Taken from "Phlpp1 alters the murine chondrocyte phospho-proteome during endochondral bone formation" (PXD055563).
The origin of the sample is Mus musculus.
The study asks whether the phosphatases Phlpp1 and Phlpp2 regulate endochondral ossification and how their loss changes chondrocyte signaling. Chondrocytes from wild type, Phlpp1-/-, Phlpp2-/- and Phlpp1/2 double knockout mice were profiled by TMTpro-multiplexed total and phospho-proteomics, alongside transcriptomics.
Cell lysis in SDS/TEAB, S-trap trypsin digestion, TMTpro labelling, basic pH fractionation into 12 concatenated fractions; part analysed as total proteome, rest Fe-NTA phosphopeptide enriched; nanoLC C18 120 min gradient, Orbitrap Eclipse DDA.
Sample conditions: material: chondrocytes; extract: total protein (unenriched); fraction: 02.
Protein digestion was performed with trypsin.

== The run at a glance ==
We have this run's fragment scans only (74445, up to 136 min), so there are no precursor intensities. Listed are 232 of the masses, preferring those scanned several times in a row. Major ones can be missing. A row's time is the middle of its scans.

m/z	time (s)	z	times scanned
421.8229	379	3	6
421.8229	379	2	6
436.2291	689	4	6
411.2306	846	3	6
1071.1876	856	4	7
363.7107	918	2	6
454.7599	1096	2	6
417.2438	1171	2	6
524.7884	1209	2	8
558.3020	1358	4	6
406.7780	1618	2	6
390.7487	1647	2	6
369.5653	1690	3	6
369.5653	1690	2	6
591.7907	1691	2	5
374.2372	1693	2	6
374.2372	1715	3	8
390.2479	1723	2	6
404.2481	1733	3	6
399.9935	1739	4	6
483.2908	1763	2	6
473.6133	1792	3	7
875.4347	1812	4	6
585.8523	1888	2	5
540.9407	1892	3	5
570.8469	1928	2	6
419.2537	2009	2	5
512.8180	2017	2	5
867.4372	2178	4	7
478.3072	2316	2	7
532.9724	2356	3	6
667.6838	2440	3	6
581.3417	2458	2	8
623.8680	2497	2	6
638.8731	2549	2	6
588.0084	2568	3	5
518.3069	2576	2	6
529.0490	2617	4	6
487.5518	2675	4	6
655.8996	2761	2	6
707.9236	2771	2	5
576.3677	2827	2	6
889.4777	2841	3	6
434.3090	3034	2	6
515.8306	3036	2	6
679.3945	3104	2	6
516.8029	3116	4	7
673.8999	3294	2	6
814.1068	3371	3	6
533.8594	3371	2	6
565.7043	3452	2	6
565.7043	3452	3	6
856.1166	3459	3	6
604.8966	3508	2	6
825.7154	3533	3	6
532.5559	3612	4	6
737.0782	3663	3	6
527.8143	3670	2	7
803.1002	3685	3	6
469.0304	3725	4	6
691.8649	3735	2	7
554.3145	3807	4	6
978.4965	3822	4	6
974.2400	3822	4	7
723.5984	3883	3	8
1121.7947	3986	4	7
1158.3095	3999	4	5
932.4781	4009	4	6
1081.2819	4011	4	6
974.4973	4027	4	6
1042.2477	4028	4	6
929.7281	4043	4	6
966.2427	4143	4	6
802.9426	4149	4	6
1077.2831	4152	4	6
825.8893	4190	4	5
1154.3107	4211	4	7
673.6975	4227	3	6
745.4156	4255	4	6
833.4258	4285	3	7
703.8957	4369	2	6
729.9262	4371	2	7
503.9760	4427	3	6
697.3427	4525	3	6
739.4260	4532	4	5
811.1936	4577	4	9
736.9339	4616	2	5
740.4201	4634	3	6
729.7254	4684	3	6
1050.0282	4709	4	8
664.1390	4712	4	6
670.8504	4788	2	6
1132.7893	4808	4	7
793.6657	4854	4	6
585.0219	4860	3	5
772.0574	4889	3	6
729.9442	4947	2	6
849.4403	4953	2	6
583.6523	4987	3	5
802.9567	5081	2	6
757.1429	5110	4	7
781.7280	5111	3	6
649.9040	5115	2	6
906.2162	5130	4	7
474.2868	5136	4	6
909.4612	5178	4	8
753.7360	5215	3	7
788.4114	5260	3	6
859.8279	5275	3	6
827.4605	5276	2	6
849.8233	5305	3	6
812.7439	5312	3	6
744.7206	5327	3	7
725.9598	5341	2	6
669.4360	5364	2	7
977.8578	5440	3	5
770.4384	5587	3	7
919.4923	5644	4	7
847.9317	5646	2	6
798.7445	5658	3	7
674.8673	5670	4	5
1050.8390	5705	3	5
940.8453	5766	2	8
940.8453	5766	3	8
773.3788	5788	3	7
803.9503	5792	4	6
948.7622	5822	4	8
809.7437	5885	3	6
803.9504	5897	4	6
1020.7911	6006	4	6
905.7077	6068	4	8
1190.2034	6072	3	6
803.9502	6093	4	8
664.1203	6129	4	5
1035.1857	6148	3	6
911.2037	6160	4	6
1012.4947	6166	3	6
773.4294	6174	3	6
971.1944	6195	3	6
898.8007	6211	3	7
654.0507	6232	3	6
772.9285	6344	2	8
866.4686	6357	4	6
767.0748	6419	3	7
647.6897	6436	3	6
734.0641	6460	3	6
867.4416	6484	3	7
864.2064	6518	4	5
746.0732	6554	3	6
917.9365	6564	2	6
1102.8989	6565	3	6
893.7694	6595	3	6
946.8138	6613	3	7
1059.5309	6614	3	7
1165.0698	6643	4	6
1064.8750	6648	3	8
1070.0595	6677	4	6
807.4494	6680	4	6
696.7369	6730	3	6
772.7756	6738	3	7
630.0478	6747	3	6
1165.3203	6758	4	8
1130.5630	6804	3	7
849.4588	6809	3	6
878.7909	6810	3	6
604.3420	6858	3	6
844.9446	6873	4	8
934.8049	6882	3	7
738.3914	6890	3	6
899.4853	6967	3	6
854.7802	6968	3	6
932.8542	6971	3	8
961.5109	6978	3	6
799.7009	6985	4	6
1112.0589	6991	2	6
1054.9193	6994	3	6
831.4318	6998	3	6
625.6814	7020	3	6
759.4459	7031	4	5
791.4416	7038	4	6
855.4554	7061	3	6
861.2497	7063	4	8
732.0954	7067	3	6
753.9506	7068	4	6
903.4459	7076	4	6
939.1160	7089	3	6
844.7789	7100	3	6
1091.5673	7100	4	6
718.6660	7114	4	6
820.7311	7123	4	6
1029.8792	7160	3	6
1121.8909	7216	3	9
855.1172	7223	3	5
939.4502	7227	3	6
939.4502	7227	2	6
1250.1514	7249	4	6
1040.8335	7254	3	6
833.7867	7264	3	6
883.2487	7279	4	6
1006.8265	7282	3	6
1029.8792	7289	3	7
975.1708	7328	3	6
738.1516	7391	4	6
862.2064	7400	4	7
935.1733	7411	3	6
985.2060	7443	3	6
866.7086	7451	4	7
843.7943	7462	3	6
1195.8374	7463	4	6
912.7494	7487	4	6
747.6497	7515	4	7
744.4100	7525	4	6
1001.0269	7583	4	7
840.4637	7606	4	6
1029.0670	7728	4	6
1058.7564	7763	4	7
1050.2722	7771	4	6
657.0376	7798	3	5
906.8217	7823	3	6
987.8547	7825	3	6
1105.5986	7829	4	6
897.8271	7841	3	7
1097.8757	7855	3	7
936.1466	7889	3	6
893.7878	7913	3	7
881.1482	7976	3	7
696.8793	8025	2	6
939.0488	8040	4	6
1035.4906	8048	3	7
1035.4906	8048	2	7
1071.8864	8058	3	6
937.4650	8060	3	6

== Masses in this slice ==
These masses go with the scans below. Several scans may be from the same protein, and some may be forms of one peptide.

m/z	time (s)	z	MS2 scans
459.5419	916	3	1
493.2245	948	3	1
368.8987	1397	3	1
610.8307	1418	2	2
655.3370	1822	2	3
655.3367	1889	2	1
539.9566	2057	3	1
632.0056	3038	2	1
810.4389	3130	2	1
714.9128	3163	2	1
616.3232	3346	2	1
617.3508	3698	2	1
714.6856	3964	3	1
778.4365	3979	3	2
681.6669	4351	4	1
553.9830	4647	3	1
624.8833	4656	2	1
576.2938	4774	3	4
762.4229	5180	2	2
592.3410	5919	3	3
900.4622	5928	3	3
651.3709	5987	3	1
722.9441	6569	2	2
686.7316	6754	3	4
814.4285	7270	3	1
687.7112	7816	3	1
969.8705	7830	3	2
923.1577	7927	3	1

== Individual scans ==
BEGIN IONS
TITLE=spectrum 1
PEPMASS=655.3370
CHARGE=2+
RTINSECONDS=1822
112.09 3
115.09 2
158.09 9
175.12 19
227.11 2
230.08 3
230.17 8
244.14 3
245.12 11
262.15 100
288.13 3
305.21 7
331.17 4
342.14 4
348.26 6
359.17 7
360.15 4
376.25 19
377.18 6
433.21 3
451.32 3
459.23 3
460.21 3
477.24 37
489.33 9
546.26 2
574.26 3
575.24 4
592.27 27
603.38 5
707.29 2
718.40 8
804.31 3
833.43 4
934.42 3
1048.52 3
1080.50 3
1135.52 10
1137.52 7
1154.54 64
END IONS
Proposed sequence: (tmtpro)-AINDN(deam)TNSR (70%) / (tmtpro)-AINDNTN(deam)SR (25%)
The peaks do not settle the modification site.
Source protein: Transmembrane emp24 domain-containing protein 2 (Tmed2, Q9R0Q3)
Identified fragments under the best match:
  262.15 y2
  477.24 y4
  592.27 y5
  376.25 b1
  175.12 y1
  245.12 y2-NH3
  489.33 b2
  158.09 y1-NH3
  718.40 b4
  305.21 intact tag
  359.17 y3-NH3
  348.26 a1
  603.38 b3
  575.24 y5-NH3
  833.43 b5
  244.14 y2-H2O
  1048.52 b7
  574.26 y5-H2O
  460.21 y4-NH3
  804.31 y7-NH3
  459.23 y4-H2O
  934.42 y8
  112.09 imm. R-NH3
  230.08 internal ND
  707.29 y6

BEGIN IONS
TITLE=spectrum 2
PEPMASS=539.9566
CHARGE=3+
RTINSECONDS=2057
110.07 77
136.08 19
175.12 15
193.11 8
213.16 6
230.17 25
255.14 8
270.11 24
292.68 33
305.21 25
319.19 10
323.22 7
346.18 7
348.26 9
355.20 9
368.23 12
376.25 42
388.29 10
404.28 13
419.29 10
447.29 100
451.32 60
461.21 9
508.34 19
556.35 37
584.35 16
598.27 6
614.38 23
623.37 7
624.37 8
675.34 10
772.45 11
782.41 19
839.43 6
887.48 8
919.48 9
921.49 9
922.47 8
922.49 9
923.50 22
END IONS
Proposed sequence: (tmtpro)-AAHM(ox)DGTYK(tmtpro) (99%)
Source protein: Transmembrane emp24 domain-containing protein 2 (Tmed2, Q9R0Q3)
Identified fragments:
  447.29 b2
  110.07 imm. H
  451.32 y1
  376.25 b1
  556.35 a3
  292.68 b3 2+
  305.21 intact tag
  614.38 y2
  782.41 b5-CH4SO
  136.08 imm. Y
  584.35 b3
  772.45 y4
  419.29 a2
  348.26 a1
  887.48 y5
  839.43 b6-CH4SO

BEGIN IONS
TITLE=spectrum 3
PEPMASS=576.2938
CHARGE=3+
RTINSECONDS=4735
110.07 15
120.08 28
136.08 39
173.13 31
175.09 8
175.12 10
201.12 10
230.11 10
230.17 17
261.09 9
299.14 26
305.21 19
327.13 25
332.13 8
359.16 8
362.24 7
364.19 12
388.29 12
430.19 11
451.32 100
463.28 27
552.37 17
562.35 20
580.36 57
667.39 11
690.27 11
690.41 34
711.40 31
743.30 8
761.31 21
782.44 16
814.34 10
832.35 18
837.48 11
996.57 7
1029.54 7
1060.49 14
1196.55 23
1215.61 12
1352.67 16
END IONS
Proposed sequence: TQEAMEAALAMEK(tmtpro) (99%)
Source protein: Ferritin light chain 1 (Ftl1, P29391)
Identified fragments:
  451.32 y1
  580.36 y2
  711.40 y3
  761.31 b7
  562.35 y2-H2O
  305.21 intact tag
  832.35 b8
  782.44 y4
  690.27 b6
  430.19 b4
  230.11 b2
  814.34 b8-H2O
  261.09 internal ME
  743.30 b7-H2O
  332.13 internal EAM
  359.16 b3

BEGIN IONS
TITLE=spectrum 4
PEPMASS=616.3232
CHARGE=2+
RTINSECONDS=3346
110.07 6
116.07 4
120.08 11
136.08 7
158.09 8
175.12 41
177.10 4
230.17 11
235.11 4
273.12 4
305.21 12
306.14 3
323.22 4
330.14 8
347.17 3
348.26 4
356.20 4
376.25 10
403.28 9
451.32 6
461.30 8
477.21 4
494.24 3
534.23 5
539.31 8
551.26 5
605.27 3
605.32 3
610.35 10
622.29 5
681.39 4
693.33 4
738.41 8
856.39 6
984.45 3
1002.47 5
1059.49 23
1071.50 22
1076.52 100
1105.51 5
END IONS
Proposed sequence: (tmtpro)-AYAAGFGDR (99%)
Source protein: Tenascin (Tnc, Q80YX1)
Identified fragments:
  175.12 y1
  305.21 intact tag
  120.08 imm. F
  376.25 b1
  610.35 b3
  158.09 y1-NH3
  738.41 b5
  539.31 b2
  330.14 y3-NH3
  136.08 imm. Y
  856.39 y8
  534.23 y5-NH3
  551.26 y5
  622.29 y6
  477.21 y4-NH3
  681.39 b4
  348.26 a1
  693.33 y7
  235.11 internal YA
  273.12 y2-NH3
  605.27 y6-NH3
  347.17 y3
  306.14 internal YAA
  494.24 y4

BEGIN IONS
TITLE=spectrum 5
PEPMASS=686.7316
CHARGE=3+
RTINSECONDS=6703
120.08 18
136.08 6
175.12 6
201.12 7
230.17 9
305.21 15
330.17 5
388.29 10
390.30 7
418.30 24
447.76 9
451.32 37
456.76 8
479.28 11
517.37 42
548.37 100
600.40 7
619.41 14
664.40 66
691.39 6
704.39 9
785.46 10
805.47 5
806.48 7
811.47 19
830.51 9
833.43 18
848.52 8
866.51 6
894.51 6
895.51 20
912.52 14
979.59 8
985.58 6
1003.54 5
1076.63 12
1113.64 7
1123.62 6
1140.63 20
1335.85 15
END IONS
Proposed sequence: (tmtpro)-IVM(ox)FTIDIGEAPK(tmtpro) (99%)
Source protein: Transmembrane emp24 domain-containing protein 2 (Tmed2, Q9R0Q3)
Identified fragments:
  548.37 y2
  664.40 b3
  517.37 b2
  451.32 y1
  418.30 b1
  1140.63 b7
  811.47 b4
  120.08 imm. F
  305.21 intact tag
  619.41 y3
  912.52 b5
  1076.63 b7-CH4SO
  848.52 b5-CH4SO
  600.40 b3-CH4SO
  390.30 a1
  894.51 b5-H2O
  805.47 y5
  330.17 internal TID

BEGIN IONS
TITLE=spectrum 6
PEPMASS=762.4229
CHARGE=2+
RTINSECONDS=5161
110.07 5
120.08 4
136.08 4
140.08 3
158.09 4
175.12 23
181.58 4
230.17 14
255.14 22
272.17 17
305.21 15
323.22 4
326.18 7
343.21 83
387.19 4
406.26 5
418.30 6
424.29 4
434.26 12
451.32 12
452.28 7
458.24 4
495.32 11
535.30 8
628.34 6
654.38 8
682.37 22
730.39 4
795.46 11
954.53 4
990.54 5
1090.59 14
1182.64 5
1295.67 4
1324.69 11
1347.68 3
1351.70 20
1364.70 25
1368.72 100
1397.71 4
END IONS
Proposed sequence: (tmtpro)-ETFITGLDAPR (99%)
Source protein: Tenascin (Tnc, Q80YX1)
Identified fragments:
  343.21 y3
  175.12 y1
  682.37 b3
  255.14 y2-NH3
  272.17 y2
  305.21 intact tag
  1090.59 y10
  434.26 b1
  795.46 b4
  654.38 a3
  535.30 b2
  326.18 y3-NH3
  628.34 y6
  406.26 a1
  120.08 imm. F
  387.19 internal TGLD
  158.09 y1-NH3
  458.24 y4

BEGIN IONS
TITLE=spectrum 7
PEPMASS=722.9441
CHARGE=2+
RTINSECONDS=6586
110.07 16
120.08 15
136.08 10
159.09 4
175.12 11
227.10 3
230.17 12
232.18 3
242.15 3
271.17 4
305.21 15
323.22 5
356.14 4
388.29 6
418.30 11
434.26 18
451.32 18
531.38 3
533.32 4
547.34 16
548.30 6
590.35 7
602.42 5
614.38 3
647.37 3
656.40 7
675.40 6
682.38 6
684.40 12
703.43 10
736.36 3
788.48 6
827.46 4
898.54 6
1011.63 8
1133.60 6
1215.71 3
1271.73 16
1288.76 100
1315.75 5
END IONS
Proposed sequence: (tmtpro)-EIGALLQQLR (99%)
Source protein: CCA tRNA nucleotidyltransferase 1, mitochondrial (Trnt1, Q8K1J6)
Identified fragments:
  434.26 b1
  547.34 b2
  305.21 intact tag
  175.12 y1
  1011.63 y9
  788.48 b5
  675.40 b4
  898.54 y8
  271.17 y2-NH3

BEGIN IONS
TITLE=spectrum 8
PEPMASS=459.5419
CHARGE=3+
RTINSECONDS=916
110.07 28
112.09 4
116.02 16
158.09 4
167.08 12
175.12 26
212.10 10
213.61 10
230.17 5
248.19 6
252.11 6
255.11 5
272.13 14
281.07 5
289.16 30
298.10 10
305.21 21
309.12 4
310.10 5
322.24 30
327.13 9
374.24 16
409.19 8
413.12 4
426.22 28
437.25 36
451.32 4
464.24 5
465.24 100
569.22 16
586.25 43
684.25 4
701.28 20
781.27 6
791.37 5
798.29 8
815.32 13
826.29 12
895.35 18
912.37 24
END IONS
Proposed sequence: (tmtpro)-C(cam)PNDC(cam)HNR (99%)
Source protein: Tenascin (Tnc, Q80YX1)
Identified fragments:
  465.24 b1
  586.25 y4
  437.25 a1
  289.16 y2
  110.07 imm. H
  426.22 y3
  175.12 y1
  912.37 y7
  305.21 intact tag
  701.28 y5
  895.35 y7-NH3
  569.22 y4-NH3
  272.13 y2-NH3
  815.32 y6
  298.10 internal C(cam)H
  213.61 y3 2+
  212.10 internal PN
  327.13 internal PND
  409.19 y3-NH3
  798.29 y6-NH3
  252.11 internal HN
  791.37 b4
  684.25 y5-NH3
  158.09 y1-NH3
  413.12 internal DC(cam)H
  112.09 imm. R-NH3

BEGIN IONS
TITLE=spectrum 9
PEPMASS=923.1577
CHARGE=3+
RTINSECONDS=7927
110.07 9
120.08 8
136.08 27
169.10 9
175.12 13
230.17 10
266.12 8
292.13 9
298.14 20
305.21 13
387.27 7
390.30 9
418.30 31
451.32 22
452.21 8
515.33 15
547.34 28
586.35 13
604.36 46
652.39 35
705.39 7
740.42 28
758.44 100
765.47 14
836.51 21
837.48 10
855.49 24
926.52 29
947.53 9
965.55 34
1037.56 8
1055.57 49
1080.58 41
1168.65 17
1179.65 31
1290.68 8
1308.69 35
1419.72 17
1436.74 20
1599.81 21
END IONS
Proposed sequence: (tmtpro)-LEGPGPAELYQEVDEAIHQLVR (99%)
Source protein: Rho guanine nucleotide exchange factor 40 (Arhgef40, Q3UPH7)
Identified fragments:
  758.44 b5
  1055.57 b8
  604.36 b3
  1080.58 y9
  652.39 y5
  1308.69 y11
  965.55 y8
  1179.65 y10
  418.30 b1
  926.52 b7
  547.34 b2
  740.42 b5-H2O
  136.08 imm. Y
  855.49 b6
  1599.81 y13
  836.51 y7
  298.14 internal PAE
  1436.74 y12
  1168.65 b9
  1419.72 y12-NH3
  515.33 y4
  765.47 y6
  175.12 y1
  586.35 b3-H2O
  305.21 intact tag
  837.48 b6-H2O
  110.07 imm. H
  947.53 y8-H2O
  292.13 internal YQ
  390.30 a1
  169.10 internal PA
  1037.56 b8-H2O
  1290.68 y11-H2O
  452.21 internal PGPAE
  266.12 internal HQ
  387.27 y3

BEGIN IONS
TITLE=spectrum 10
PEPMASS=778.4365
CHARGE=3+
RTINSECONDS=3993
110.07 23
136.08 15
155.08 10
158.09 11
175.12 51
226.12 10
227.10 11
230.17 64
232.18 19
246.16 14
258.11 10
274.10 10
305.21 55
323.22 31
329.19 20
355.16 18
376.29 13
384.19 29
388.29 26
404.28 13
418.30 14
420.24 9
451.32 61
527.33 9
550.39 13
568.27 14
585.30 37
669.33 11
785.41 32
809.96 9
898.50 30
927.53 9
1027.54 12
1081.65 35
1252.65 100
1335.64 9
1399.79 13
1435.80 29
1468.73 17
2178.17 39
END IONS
Proposed sequence: (tmtpro)-K(tmtpro)QSEPQEISLPSPER (99%)
Source protein: Tenascin (Tnc, Q80YX1)
Identified fragments:
  1252.65 y11
  305.21 intact tag
  175.12 y1
  585.30 y5
  1081.65 b4
  785.41 y7
  898.50 y8
  1435.80 b7
  384.19 y3-NH3
  355.16 internal EPQ
  1468.73 y13
  568.27 y5-NH3
  1027.54 y9
  158.09 y1-NH3
  227.10 internal EP
  226.12 internal PQ
  258.11 internal QE
  809.96 b9-NH3 2+

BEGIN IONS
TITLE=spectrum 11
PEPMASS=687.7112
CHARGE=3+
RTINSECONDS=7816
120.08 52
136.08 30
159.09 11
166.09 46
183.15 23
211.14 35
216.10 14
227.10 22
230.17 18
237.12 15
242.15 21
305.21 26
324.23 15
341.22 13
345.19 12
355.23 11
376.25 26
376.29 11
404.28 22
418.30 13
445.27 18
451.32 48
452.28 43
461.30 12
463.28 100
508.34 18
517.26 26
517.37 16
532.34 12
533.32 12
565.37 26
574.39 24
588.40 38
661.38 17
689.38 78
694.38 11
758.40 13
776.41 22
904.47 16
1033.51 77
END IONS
Proposed sequence: (tmtpro)-ASPESQEPLIQLVQAF (99%)
Source protein: Nucleoporin NUP188 (Nup188, Q6ZQH8)
Identified fragments:
  463.28 b2
  689.38 b4
  1033.51 b7
  120.08 imm. F
  166.09 y1
  452.28 internal PLIQ
  211.14 internal PL
  305.21 intact tag
  376.25 b1
  565.37 internal PLIQL
  183.15 internal PL-CO
  227.10 internal PE
  776.41 b5
  242.15 internal IQ
  445.27 b2-H2O
  661.38 a4
  904.47 b6
  324.23 internal PLI
  237.12 y2
  216.10 internal SQ
  341.22 internal QLV
  758.40 b5-H2O
  532.34 a3
  355.23 internal LIQ

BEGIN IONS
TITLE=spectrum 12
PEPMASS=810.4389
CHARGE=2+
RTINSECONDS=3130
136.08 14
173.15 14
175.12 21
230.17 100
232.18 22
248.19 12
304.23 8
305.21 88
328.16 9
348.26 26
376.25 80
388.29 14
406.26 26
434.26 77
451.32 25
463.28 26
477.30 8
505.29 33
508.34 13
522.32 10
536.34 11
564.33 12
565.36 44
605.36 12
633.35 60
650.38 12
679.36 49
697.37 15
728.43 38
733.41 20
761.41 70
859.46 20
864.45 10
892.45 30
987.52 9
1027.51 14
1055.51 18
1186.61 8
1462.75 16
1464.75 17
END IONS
Proposed sequence: (tmtpro)-EAQQMYGGK(tmtpro) (99%)
Source protein: Prostaglandin E synthase 2 (Ptges2, Q8BWM0)
Identified fragments:
  305.21 intact tag
  434.26 b1
  761.41 b4
  633.35 b3
  565.36 y3
  728.43 y4
  505.29 b2
  892.45 b5
  406.26 a1
  451.32 y1
  859.46 y5
  733.41 a4
  1055.51 b6
  136.08 imm. Y
  1027.51 a6
  508.34 y2
  605.36 a3
  864.45 a5
  987.52 y6
  328.16 internal AQQ
  1186.61 y8
  477.30 a2

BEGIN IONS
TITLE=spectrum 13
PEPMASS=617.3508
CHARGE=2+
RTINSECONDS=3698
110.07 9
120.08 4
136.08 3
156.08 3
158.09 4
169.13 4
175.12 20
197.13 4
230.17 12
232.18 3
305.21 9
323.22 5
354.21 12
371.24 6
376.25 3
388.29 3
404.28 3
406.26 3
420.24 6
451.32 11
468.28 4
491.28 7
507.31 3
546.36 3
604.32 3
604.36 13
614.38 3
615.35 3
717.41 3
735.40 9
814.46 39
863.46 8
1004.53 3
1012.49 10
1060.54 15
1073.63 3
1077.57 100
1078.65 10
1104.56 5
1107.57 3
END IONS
Proposed sequence: (tmtpro)-DALMQPVR (99%)
Source protein: Vacuolar protein sorting-associated protein 4B (Vps4b, P46467)
Identified fragments:
  814.46 y7
  175.12 y1
  604.36 b3
  354.21 y3-NH3
  305.21 intact tag
  735.40 b4
  863.46 b5
  491.28 b2
  420.24 b1
  371.24 y3
  158.09 y1-NH3

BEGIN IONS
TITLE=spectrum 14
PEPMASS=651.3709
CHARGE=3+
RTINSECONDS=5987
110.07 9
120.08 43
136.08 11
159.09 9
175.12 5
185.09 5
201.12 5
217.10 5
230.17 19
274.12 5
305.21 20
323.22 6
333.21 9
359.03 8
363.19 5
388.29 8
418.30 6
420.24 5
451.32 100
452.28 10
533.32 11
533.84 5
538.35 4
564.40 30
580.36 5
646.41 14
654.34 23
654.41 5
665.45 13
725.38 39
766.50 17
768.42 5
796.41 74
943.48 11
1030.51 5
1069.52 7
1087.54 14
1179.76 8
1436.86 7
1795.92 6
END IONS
Proposed sequence: (tmtpro)-FSDAAFSGVTTLK(tmtpro) (99%)
Source protein: Chondroadherin (Chad, O55226)
Identified fragments:
  451.32 y1
  796.41 b5
  120.08 imm. F
  725.38 b4
  564.40 y2
  654.34 b3
  305.21 intact tag
  766.50 y4
  1087.54 b8
  665.45 y3
  943.48 b6
  452.28 b1
  1069.52 b8-H2O
  768.42 a5
  201.12 internal VT
  1030.51 b7

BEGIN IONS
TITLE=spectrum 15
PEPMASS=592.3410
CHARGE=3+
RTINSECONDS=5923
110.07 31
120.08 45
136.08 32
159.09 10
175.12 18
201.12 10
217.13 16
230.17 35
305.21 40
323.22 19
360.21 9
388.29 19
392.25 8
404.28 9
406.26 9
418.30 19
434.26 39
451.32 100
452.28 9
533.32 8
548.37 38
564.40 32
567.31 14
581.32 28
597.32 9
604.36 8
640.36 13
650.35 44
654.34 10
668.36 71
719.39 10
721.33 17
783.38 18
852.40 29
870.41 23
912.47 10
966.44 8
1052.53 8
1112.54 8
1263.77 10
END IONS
Proposed sequence: (tmtpro)-FDSESLEVLK(tmtpro) (99%)
Source protein: Probable ATP-dependent RNA helicase DDX52 (Ddx52, Q8K301)
Identified fragments:
  451.32 y1
  120.08 imm. F
  305.21 intact tag
  564.40 y2
  852.40 b5-H2O
  870.41 b5
  783.38 b4
  567.31 b2
  654.34 b3
  452.28 b1
  1112.54 b7

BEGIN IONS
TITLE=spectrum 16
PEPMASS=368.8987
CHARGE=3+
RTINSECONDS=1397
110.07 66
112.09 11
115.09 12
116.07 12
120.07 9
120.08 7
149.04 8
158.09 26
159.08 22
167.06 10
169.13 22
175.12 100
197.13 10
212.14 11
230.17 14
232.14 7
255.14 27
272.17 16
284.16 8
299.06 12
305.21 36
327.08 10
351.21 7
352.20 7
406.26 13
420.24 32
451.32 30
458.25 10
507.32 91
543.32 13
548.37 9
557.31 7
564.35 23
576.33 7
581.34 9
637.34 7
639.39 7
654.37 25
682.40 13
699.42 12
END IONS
Proposed sequence: (tmtpro)-TRTVPAR (45%) / (tmtpro)-TSRALPR (10%) / (tmtpro)-TRTVAPR (5%)
Source protein: Rho guanine nucleotide exchange factor 40 (Arhgef40, Q3UPH7), if the peptide is right
Identified fragments under the best match:
  175.12 y1
  305.21 intact tag
  158.09 y1-NH3
  682.40 y6-NH3
  406.26 b1
  543.32 y5
  699.42 y6
  112.09 imm. R-NH3

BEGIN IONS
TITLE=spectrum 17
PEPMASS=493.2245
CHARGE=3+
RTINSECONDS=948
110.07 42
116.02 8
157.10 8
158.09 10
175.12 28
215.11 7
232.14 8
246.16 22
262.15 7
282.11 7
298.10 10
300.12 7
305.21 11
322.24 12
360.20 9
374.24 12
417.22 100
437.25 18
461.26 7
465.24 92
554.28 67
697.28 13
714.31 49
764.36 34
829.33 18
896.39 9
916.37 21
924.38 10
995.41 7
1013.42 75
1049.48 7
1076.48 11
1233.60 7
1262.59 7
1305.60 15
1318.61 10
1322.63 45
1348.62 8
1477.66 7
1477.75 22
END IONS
Proposed sequence: (tmtpro)-C(cam)PSDC(cam)HGQGR (99%)
Source protein: Tenascin (Tnc, Q80YX1)
Identified fragments:
  417.22 y4
  465.24 b1
  1013.42 y9
  554.28 y5
  714.31 y6
  110.07 imm. H
  764.36 b4
  175.12 y1
  916.37 y8
  829.33 y7
  437.25 a1
  697.28 y6-NH3
  305.21 intact tag
  298.10 internal C(cam)H
  158.09 y1-NH3
  924.38 b5
  896.39 a5
  360.20 y3
  232.14 y2
  995.41 y9-H2O
  1477.66 precursor
  282.11 internal PSD-H2O
  300.12 internal PSD
  215.11 y2-NH3

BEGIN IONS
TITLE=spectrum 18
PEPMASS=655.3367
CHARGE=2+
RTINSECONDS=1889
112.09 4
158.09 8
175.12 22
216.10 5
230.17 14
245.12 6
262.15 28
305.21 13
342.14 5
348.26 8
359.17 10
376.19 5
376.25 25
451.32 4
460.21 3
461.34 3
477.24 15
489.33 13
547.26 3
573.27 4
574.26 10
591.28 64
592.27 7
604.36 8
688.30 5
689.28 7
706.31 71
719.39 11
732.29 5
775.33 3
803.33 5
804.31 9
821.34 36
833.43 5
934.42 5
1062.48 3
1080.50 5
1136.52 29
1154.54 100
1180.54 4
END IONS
Proposed sequence: (tmtpro)-AIN(deam)DNTNSR (99%)
Source protein: Transmembrane emp24 domain-containing protein 2 (Tmed2, Q9R0Q3)
Identified fragments:
  706.31 y6
  591.28 y5
  821.34 y7
  262.15 y2
  376.25 b1
  175.12 y1
  477.24 y4
  489.33 b2
  305.21 intact tag
  719.39 b4
  574.26 y5-NH3
  359.17 y3-NH3
  804.31 y7-NH3
  158.09 y1-NH3
  348.26 a1
  604.36 b3
  689.28 y6-NH3
  245.12 y2-NH3
  934.42 y8
  376.19 y3
  833.43 b5
  216.10 internal NT
  688.30 y6-H2O
  803.33 y7-H2O
  573.27 y5-H2O
  112.09 imm. R-NH3
  461.34 a2
  460.21 y4-NH3

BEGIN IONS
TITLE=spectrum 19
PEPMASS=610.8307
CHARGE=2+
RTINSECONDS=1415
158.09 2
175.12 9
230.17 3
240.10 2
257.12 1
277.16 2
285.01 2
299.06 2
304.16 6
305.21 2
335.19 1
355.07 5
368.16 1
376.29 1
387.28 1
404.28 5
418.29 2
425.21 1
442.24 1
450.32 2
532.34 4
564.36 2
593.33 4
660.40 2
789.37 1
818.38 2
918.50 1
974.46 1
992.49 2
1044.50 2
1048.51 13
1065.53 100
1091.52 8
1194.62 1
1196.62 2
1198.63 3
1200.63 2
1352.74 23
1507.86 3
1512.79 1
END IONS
Proposed sequence: (tmtpro)-VQQQEER (90%)
Source protein: Rho guanine nucleotide exchange factor 40 (Arhgef40, Q3UPH7)
Identified fragments:
  175.12 y1
  304.16 y2
  404.28 b1
  532.34 b2
  660.40 b3
  305.21 intact tag
  158.09 y1-NH3
  376.29 a1

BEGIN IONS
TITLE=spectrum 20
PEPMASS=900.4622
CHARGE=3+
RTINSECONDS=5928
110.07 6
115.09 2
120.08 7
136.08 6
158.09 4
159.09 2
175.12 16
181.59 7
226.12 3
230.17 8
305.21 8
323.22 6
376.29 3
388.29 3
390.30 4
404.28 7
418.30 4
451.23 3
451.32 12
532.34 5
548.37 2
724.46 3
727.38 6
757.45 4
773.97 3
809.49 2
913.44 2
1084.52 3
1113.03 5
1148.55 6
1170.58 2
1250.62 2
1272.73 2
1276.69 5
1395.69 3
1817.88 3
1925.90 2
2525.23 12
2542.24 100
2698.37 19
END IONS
Proposed sequence: none found

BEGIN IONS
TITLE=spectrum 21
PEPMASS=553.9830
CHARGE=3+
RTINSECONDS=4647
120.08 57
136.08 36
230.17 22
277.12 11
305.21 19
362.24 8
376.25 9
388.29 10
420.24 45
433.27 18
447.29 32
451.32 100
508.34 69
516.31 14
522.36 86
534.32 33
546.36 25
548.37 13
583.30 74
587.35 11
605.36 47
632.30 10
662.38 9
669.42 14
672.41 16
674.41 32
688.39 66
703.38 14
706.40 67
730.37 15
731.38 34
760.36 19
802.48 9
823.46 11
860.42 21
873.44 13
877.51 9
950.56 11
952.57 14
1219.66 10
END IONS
Proposed sequence: (tmtpro)-AAVQLLQEQEAR (90%)
Source protein: Rho guanine nucleotide exchange factor 40 (Arhgef40, Q3UPH7)
Identified fragments:
  674.41 b4
  447.29 b2
  546.36 b3
  305.21 intact tag
  760.36 y6
  873.44 y7
  632.30 y5
  376.25 b1

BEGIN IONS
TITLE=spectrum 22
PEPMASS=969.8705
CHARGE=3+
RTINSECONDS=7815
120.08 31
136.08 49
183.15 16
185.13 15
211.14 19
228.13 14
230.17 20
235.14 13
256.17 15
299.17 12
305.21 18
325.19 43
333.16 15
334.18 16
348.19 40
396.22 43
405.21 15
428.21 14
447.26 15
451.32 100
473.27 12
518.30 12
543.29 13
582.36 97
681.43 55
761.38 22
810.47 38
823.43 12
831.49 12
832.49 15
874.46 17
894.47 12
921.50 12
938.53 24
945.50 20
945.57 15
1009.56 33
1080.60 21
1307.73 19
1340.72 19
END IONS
Proposed sequence: LAYVAAGDLAPINAFIGGLAAQEVMK(tmtpro) (99%)
Source protein: Ubiquitin-like modifier-activating enzyme 1 (Uba1, Q02053)
Identified fragments:
  451.32 y1
  582.36 y2
  681.43 y3
  136.08 imm. Y
  325.19 internal PIN
  396.22 internal APIN
  348.19 b3
  810.47 y4
  1009.56 y6
  120.08 imm. F
  938.53 y5
  761.38 b8
  1080.60 y7
  945.50 b10
  1340.72 b14
  1307.73 y10
  211.14 internal PI
  305.21 intact tag
  874.46 b9
  334.18 internal AYV
  183.15 internal PI-CO
  256.17 internal LAA
  405.21 internal AYVA
  185.13 b2
  447.26 b4
  333.16 internal NAF
  228.13 internal IN
  428.21 internal AQEV
  543.29 internal PINAF
  299.17 internal INA
  518.30 b5
  921.50 y5-NH3

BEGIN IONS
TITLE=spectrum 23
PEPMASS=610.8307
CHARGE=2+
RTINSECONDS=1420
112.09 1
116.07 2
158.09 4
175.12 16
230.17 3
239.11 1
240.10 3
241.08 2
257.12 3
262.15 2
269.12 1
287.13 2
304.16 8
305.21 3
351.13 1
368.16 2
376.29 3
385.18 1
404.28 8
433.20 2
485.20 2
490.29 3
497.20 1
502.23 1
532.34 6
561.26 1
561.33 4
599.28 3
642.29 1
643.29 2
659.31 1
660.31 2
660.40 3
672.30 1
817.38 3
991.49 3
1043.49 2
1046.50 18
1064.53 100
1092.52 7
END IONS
Same precursor as scan 19 and at about the same time. Recurring here: scan 19's b1, b2, b3, y1 and y2.
Proposed sequence: (tmtpro)-VQQQEER (99%)
Source protein: Rho guanine nucleotide exchange factor 40 (Arhgef40, Q3UPH7)
Identified fragments:
  175.12 y1
  404.28 b1
  304.16 y2
  532.34 b2
  158.09 y1-NH3
  817.38 y6
  376.29 a1
  660.40 b3
  305.21 intact tag
  433.20 y3
  287.13 y2-NH3
  672.30 y5-NH3
  561.26 y4
  112.09 imm. R-NH3
  385.18 internal QQQ

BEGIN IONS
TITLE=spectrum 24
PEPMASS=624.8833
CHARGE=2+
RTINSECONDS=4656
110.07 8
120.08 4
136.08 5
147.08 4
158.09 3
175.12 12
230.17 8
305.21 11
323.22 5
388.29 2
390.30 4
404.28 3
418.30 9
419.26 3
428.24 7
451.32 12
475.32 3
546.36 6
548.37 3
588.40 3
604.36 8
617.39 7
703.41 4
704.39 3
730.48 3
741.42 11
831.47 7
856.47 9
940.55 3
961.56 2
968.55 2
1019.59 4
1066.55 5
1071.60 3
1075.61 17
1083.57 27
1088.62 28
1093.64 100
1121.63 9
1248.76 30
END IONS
Proposed sequence: (tmtpro)-IQALSGSLR (90%)
Source protein: Tenascin (Tnc, Q80YX1)
Identified fragments:
  1248.76 precursor
  175.12 y1
  305.21 intact tag
  418.30 b1
  831.47 y8
  617.39 b3
  546.36 b2
  390.30 a1
  703.41 y7
  730.48 b4
  158.09 y1-NH3
  961.56 b7

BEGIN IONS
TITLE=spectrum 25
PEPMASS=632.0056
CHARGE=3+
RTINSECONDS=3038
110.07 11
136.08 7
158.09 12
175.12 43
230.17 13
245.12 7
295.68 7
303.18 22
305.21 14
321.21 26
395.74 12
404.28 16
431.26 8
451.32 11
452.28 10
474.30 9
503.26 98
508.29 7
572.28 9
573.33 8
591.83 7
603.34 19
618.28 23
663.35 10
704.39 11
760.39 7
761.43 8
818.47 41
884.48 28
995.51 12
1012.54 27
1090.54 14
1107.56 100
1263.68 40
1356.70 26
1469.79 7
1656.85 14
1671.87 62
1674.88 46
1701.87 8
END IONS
Proposed sequence: (tmtpro)-ERLDQPM(ox)TEIVSR (99%)
Source protein: Ubiquitin-like modifier-activating enzyme 1 (Uba1, Q02053)
Identified fragments:
  175.12 y1
  818.47 b4
  884.48 y8-CH4SO
  1012.54 y9-CH4SO
  1356.70 b9-CH4SO
  603.34 y5
  305.21 intact tag
  158.09 y1-NH3
  704.39 y6
  474.30 y4
  1701.87 b12-H2O
  573.33 b2-NH3
  295.68 b2 2+
  245.12 y2-NH3
  1469.79 b10-CH4SO

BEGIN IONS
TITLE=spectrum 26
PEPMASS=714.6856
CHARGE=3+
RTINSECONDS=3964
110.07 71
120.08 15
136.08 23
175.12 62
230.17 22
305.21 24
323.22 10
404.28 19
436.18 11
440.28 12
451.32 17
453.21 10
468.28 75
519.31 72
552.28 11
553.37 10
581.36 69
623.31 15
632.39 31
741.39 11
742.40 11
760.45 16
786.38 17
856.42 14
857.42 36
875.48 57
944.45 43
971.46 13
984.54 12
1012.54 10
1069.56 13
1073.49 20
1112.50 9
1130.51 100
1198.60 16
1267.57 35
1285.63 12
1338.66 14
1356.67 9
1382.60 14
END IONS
Proposed sequence: (tmtpro)-VDLQDHGESAYAVYDR (99%)
Source protein: Tenascin (Tnc, Q80YX1)
Identified fragments:
  1130.51 y10
  519.31 b2
  110.07 imm. H
  175.12 y1
  875.48 b5
  944.45 y8
  857.42 y7
  1267.57 y11
  632.39 b3
  305.21 intact tag
  136.08 imm. Y
  1073.49 y9
  404.28 b1
  786.38 y6
  760.45 b4
  1198.60 b8
  623.31 y5
  1382.60 y12
  1338.66 b10-H2O
  1069.56 b7
  984.54 a6
  1285.63 b9
  552.28 y4
  436.18 y3-NH3
  1012.54 b6
  453.21 y3
  1356.67 b10
  1112.50 y10-H2O

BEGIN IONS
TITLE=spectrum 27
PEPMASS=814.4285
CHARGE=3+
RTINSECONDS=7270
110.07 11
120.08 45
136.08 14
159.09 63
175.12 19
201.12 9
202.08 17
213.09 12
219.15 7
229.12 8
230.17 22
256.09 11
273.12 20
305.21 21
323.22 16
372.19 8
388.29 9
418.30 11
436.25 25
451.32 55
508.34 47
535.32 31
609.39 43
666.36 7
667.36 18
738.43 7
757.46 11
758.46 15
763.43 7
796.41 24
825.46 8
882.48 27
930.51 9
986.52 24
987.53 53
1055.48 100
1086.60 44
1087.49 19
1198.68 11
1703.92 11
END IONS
Proposed sequence: NSAVETVEQELLFVGSETGK(tmtpro) (99%)
Source protein: Probable ATP-dependent RNA helicase DDX52 (Ddx52, Q8K301)
Identified fragments:
  451.32 y1
  508.34 y2
  120.08 imm. F
  609.39 y3
  882.48 y6
  305.21 intact tag
  273.12 b3
  1087.49 b10
  202.08 b2
  256.09 b3-NH3
  825.46 y5
  372.19 b4
  738.43 y4

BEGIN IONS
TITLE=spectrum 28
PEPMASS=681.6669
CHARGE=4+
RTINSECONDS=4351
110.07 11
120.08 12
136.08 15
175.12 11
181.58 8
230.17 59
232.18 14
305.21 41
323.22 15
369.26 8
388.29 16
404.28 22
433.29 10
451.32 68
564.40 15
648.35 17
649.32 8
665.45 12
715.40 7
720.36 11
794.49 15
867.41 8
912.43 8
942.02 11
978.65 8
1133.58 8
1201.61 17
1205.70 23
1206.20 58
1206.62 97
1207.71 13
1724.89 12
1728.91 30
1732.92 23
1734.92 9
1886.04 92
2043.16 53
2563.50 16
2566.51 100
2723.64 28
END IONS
Proposed sequence: (tmtpro)-K(tmtpro)QIFEENK(tmtpro)ETLK(tmtpro) (90%)
Source protein: Transmembrane protein 208 (Tmem208, Q9CR96)
Identified fragments:
  451.32 y1
  305.21 intact tag
  2723.64 precursor
  564.40 y2
  794.49 y4
  665.45 y3
  120.08 imm. F
  433.29 b2 2+
  369.26 b1 2+
  978.65 b3

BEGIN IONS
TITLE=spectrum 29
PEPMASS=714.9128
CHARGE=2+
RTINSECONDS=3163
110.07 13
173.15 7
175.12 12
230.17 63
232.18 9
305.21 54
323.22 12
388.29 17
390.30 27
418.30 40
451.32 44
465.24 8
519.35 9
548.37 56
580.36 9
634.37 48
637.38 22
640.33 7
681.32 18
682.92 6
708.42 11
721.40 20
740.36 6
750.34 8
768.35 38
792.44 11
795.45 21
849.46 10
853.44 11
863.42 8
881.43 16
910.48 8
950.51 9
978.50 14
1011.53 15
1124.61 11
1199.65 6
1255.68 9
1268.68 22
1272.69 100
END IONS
Proposed sequence: (tmtpro)-LTDSAGEK(tmtpro) (99%)
Source protein: UBX domain-containing protein 6 (Ubxn6, Q99PL6)
Identified fragments:
  305.21 intact tag
  634.37 b3
  451.32 y1
  418.30 b1
  390.30 a1
  637.38 y3
  795.45 y5
  721.40 b4
  1011.53 y7
  978.50 b7
  792.44 b5
  708.42 y4
  849.46 b6
  580.36 y2
  519.35 b2
  950.51 a7
  910.48 y6

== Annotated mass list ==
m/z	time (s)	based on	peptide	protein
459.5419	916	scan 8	(tmtpro)-C(cam)PNDC(cam)HNR	Tnc
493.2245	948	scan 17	(tmtpro)-C(cam)PSDC(cam)HGQGR	Tnc
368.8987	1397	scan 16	(tmtpro)-TRTVPAR (only a guess)	Arhgef40, if the peptide is right
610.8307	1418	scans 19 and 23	(tmtpro)-VQQQEER	Arhgef40
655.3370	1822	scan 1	(tmtpro)-AINDN(deam)TNSR (site uncertain)	Tmed2
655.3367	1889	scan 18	(tmtpro)-AIN(deam)DNTNSR	Tmed2
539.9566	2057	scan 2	(tmtpro)-AAHM(ox)DGTYK(tmtpro)	Tmed2
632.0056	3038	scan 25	(tmtpro)-ERLDQPM(ox)TEIVSR	Uba1
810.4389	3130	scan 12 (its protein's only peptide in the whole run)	(tmtpro)-EAQQMYGGK(tmtpro)	Ptges2 (rests on one peptide)
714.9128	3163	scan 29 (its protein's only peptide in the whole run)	(tmtpro)-LTDSAGEK(tmtpro)	Ubxn6 (rests on one peptide)
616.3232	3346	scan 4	(tmtpro)-AYAAGFGDR	Tnc
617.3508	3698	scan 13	(tmtpro)-DALMQPVR	Vps4b
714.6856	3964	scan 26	(tmtpro)-VDLQDHGESAYAVYDR	Tnc
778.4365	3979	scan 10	(tmtpro)-K(tmtpro)QSEPQEISLPSPER	Tnc
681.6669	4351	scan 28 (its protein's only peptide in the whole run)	(tmtpro)-K(tmtpro)QIFEENK(tmtpro)ETLK(tmtpro)	Tmem208 (rests on one peptide)
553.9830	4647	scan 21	(tmtpro)-AAVQLLQEQEAR	Arhgef40
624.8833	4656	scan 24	(tmtpro)-IQALSGSLR	Tnc
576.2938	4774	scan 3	TQEAMEAALAMEK(tmtpro)	Ftl1
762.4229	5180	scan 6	(tmtpro)-ETFITGLDAPR	Tnc
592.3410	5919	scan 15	(tmtpro)-FDSESLEVLK(tmtpro)	Ddx52
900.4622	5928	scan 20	unknown	-
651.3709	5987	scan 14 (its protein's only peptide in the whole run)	(tmtpro)-FSDAAFSGVTTLK(tmtpro)	Chad (rests on one peptide)
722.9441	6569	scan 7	(tmtpro)-EIGALLQQLR	Trnt1
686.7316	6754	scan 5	(tmtpro)-IVM(ox)FTIDIGEAPK(tmtpro)	Tmed2
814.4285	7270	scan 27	NSAVETVEQELLFVGSETGK(tmtpro)	Ddx52
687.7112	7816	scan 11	(tmtpro)-ASPESQEPLIQLVQAF	Nup188
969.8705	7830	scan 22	LAYVAAGDLAPINAFIGGLAAQEVMK(tmtpro)	Uba1
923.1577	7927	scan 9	(tmtpro)-LEGPGPAELYQEVDEAIHQLVR	Arhgef40

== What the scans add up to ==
- Scans 1, 2, 5 and 18: 3 peptides of Transmembrane emp24 domain-containing protein 2 (Tmed2, Q9R0Q3). These scans cover residues 83-91, 105-117 and 160-168 of its 201 residues.
- Scans 4, 6, 8, 10, 17, 24 and 26: 7 peptides of Tenascin (Tnc, Q80YX1). These scans cover residues 439-446, 563-572, 887-897, 1568-1582, 1864-1872, 1951-1959 and 1983-1998 of its 2110 residues.
- Scans 9, 19, 21 and 23: 3 peptides of Rho guanine nucleotide exchange factor 40 (Arhgef40, Q3UPH7). These scans cover residues 748-769, 775-781 and 1236-1247 of its 1517 residues. Scan 16 may belong here too.
- Scans 15 and 27: 2 peptides of Probable ATP-dependent RNA helicase DDX52 (Ddx52, Q8K301). These scans cover residues 35-44 and 381-400 of its 598 residues.
- Scans 22 and 25: 2 peptides of Ubiquitin-like modifier-activating enzyme 1 (Uba1, Q02053). These scans cover residues 386-411 and 1009-1021 of its 1058 residues.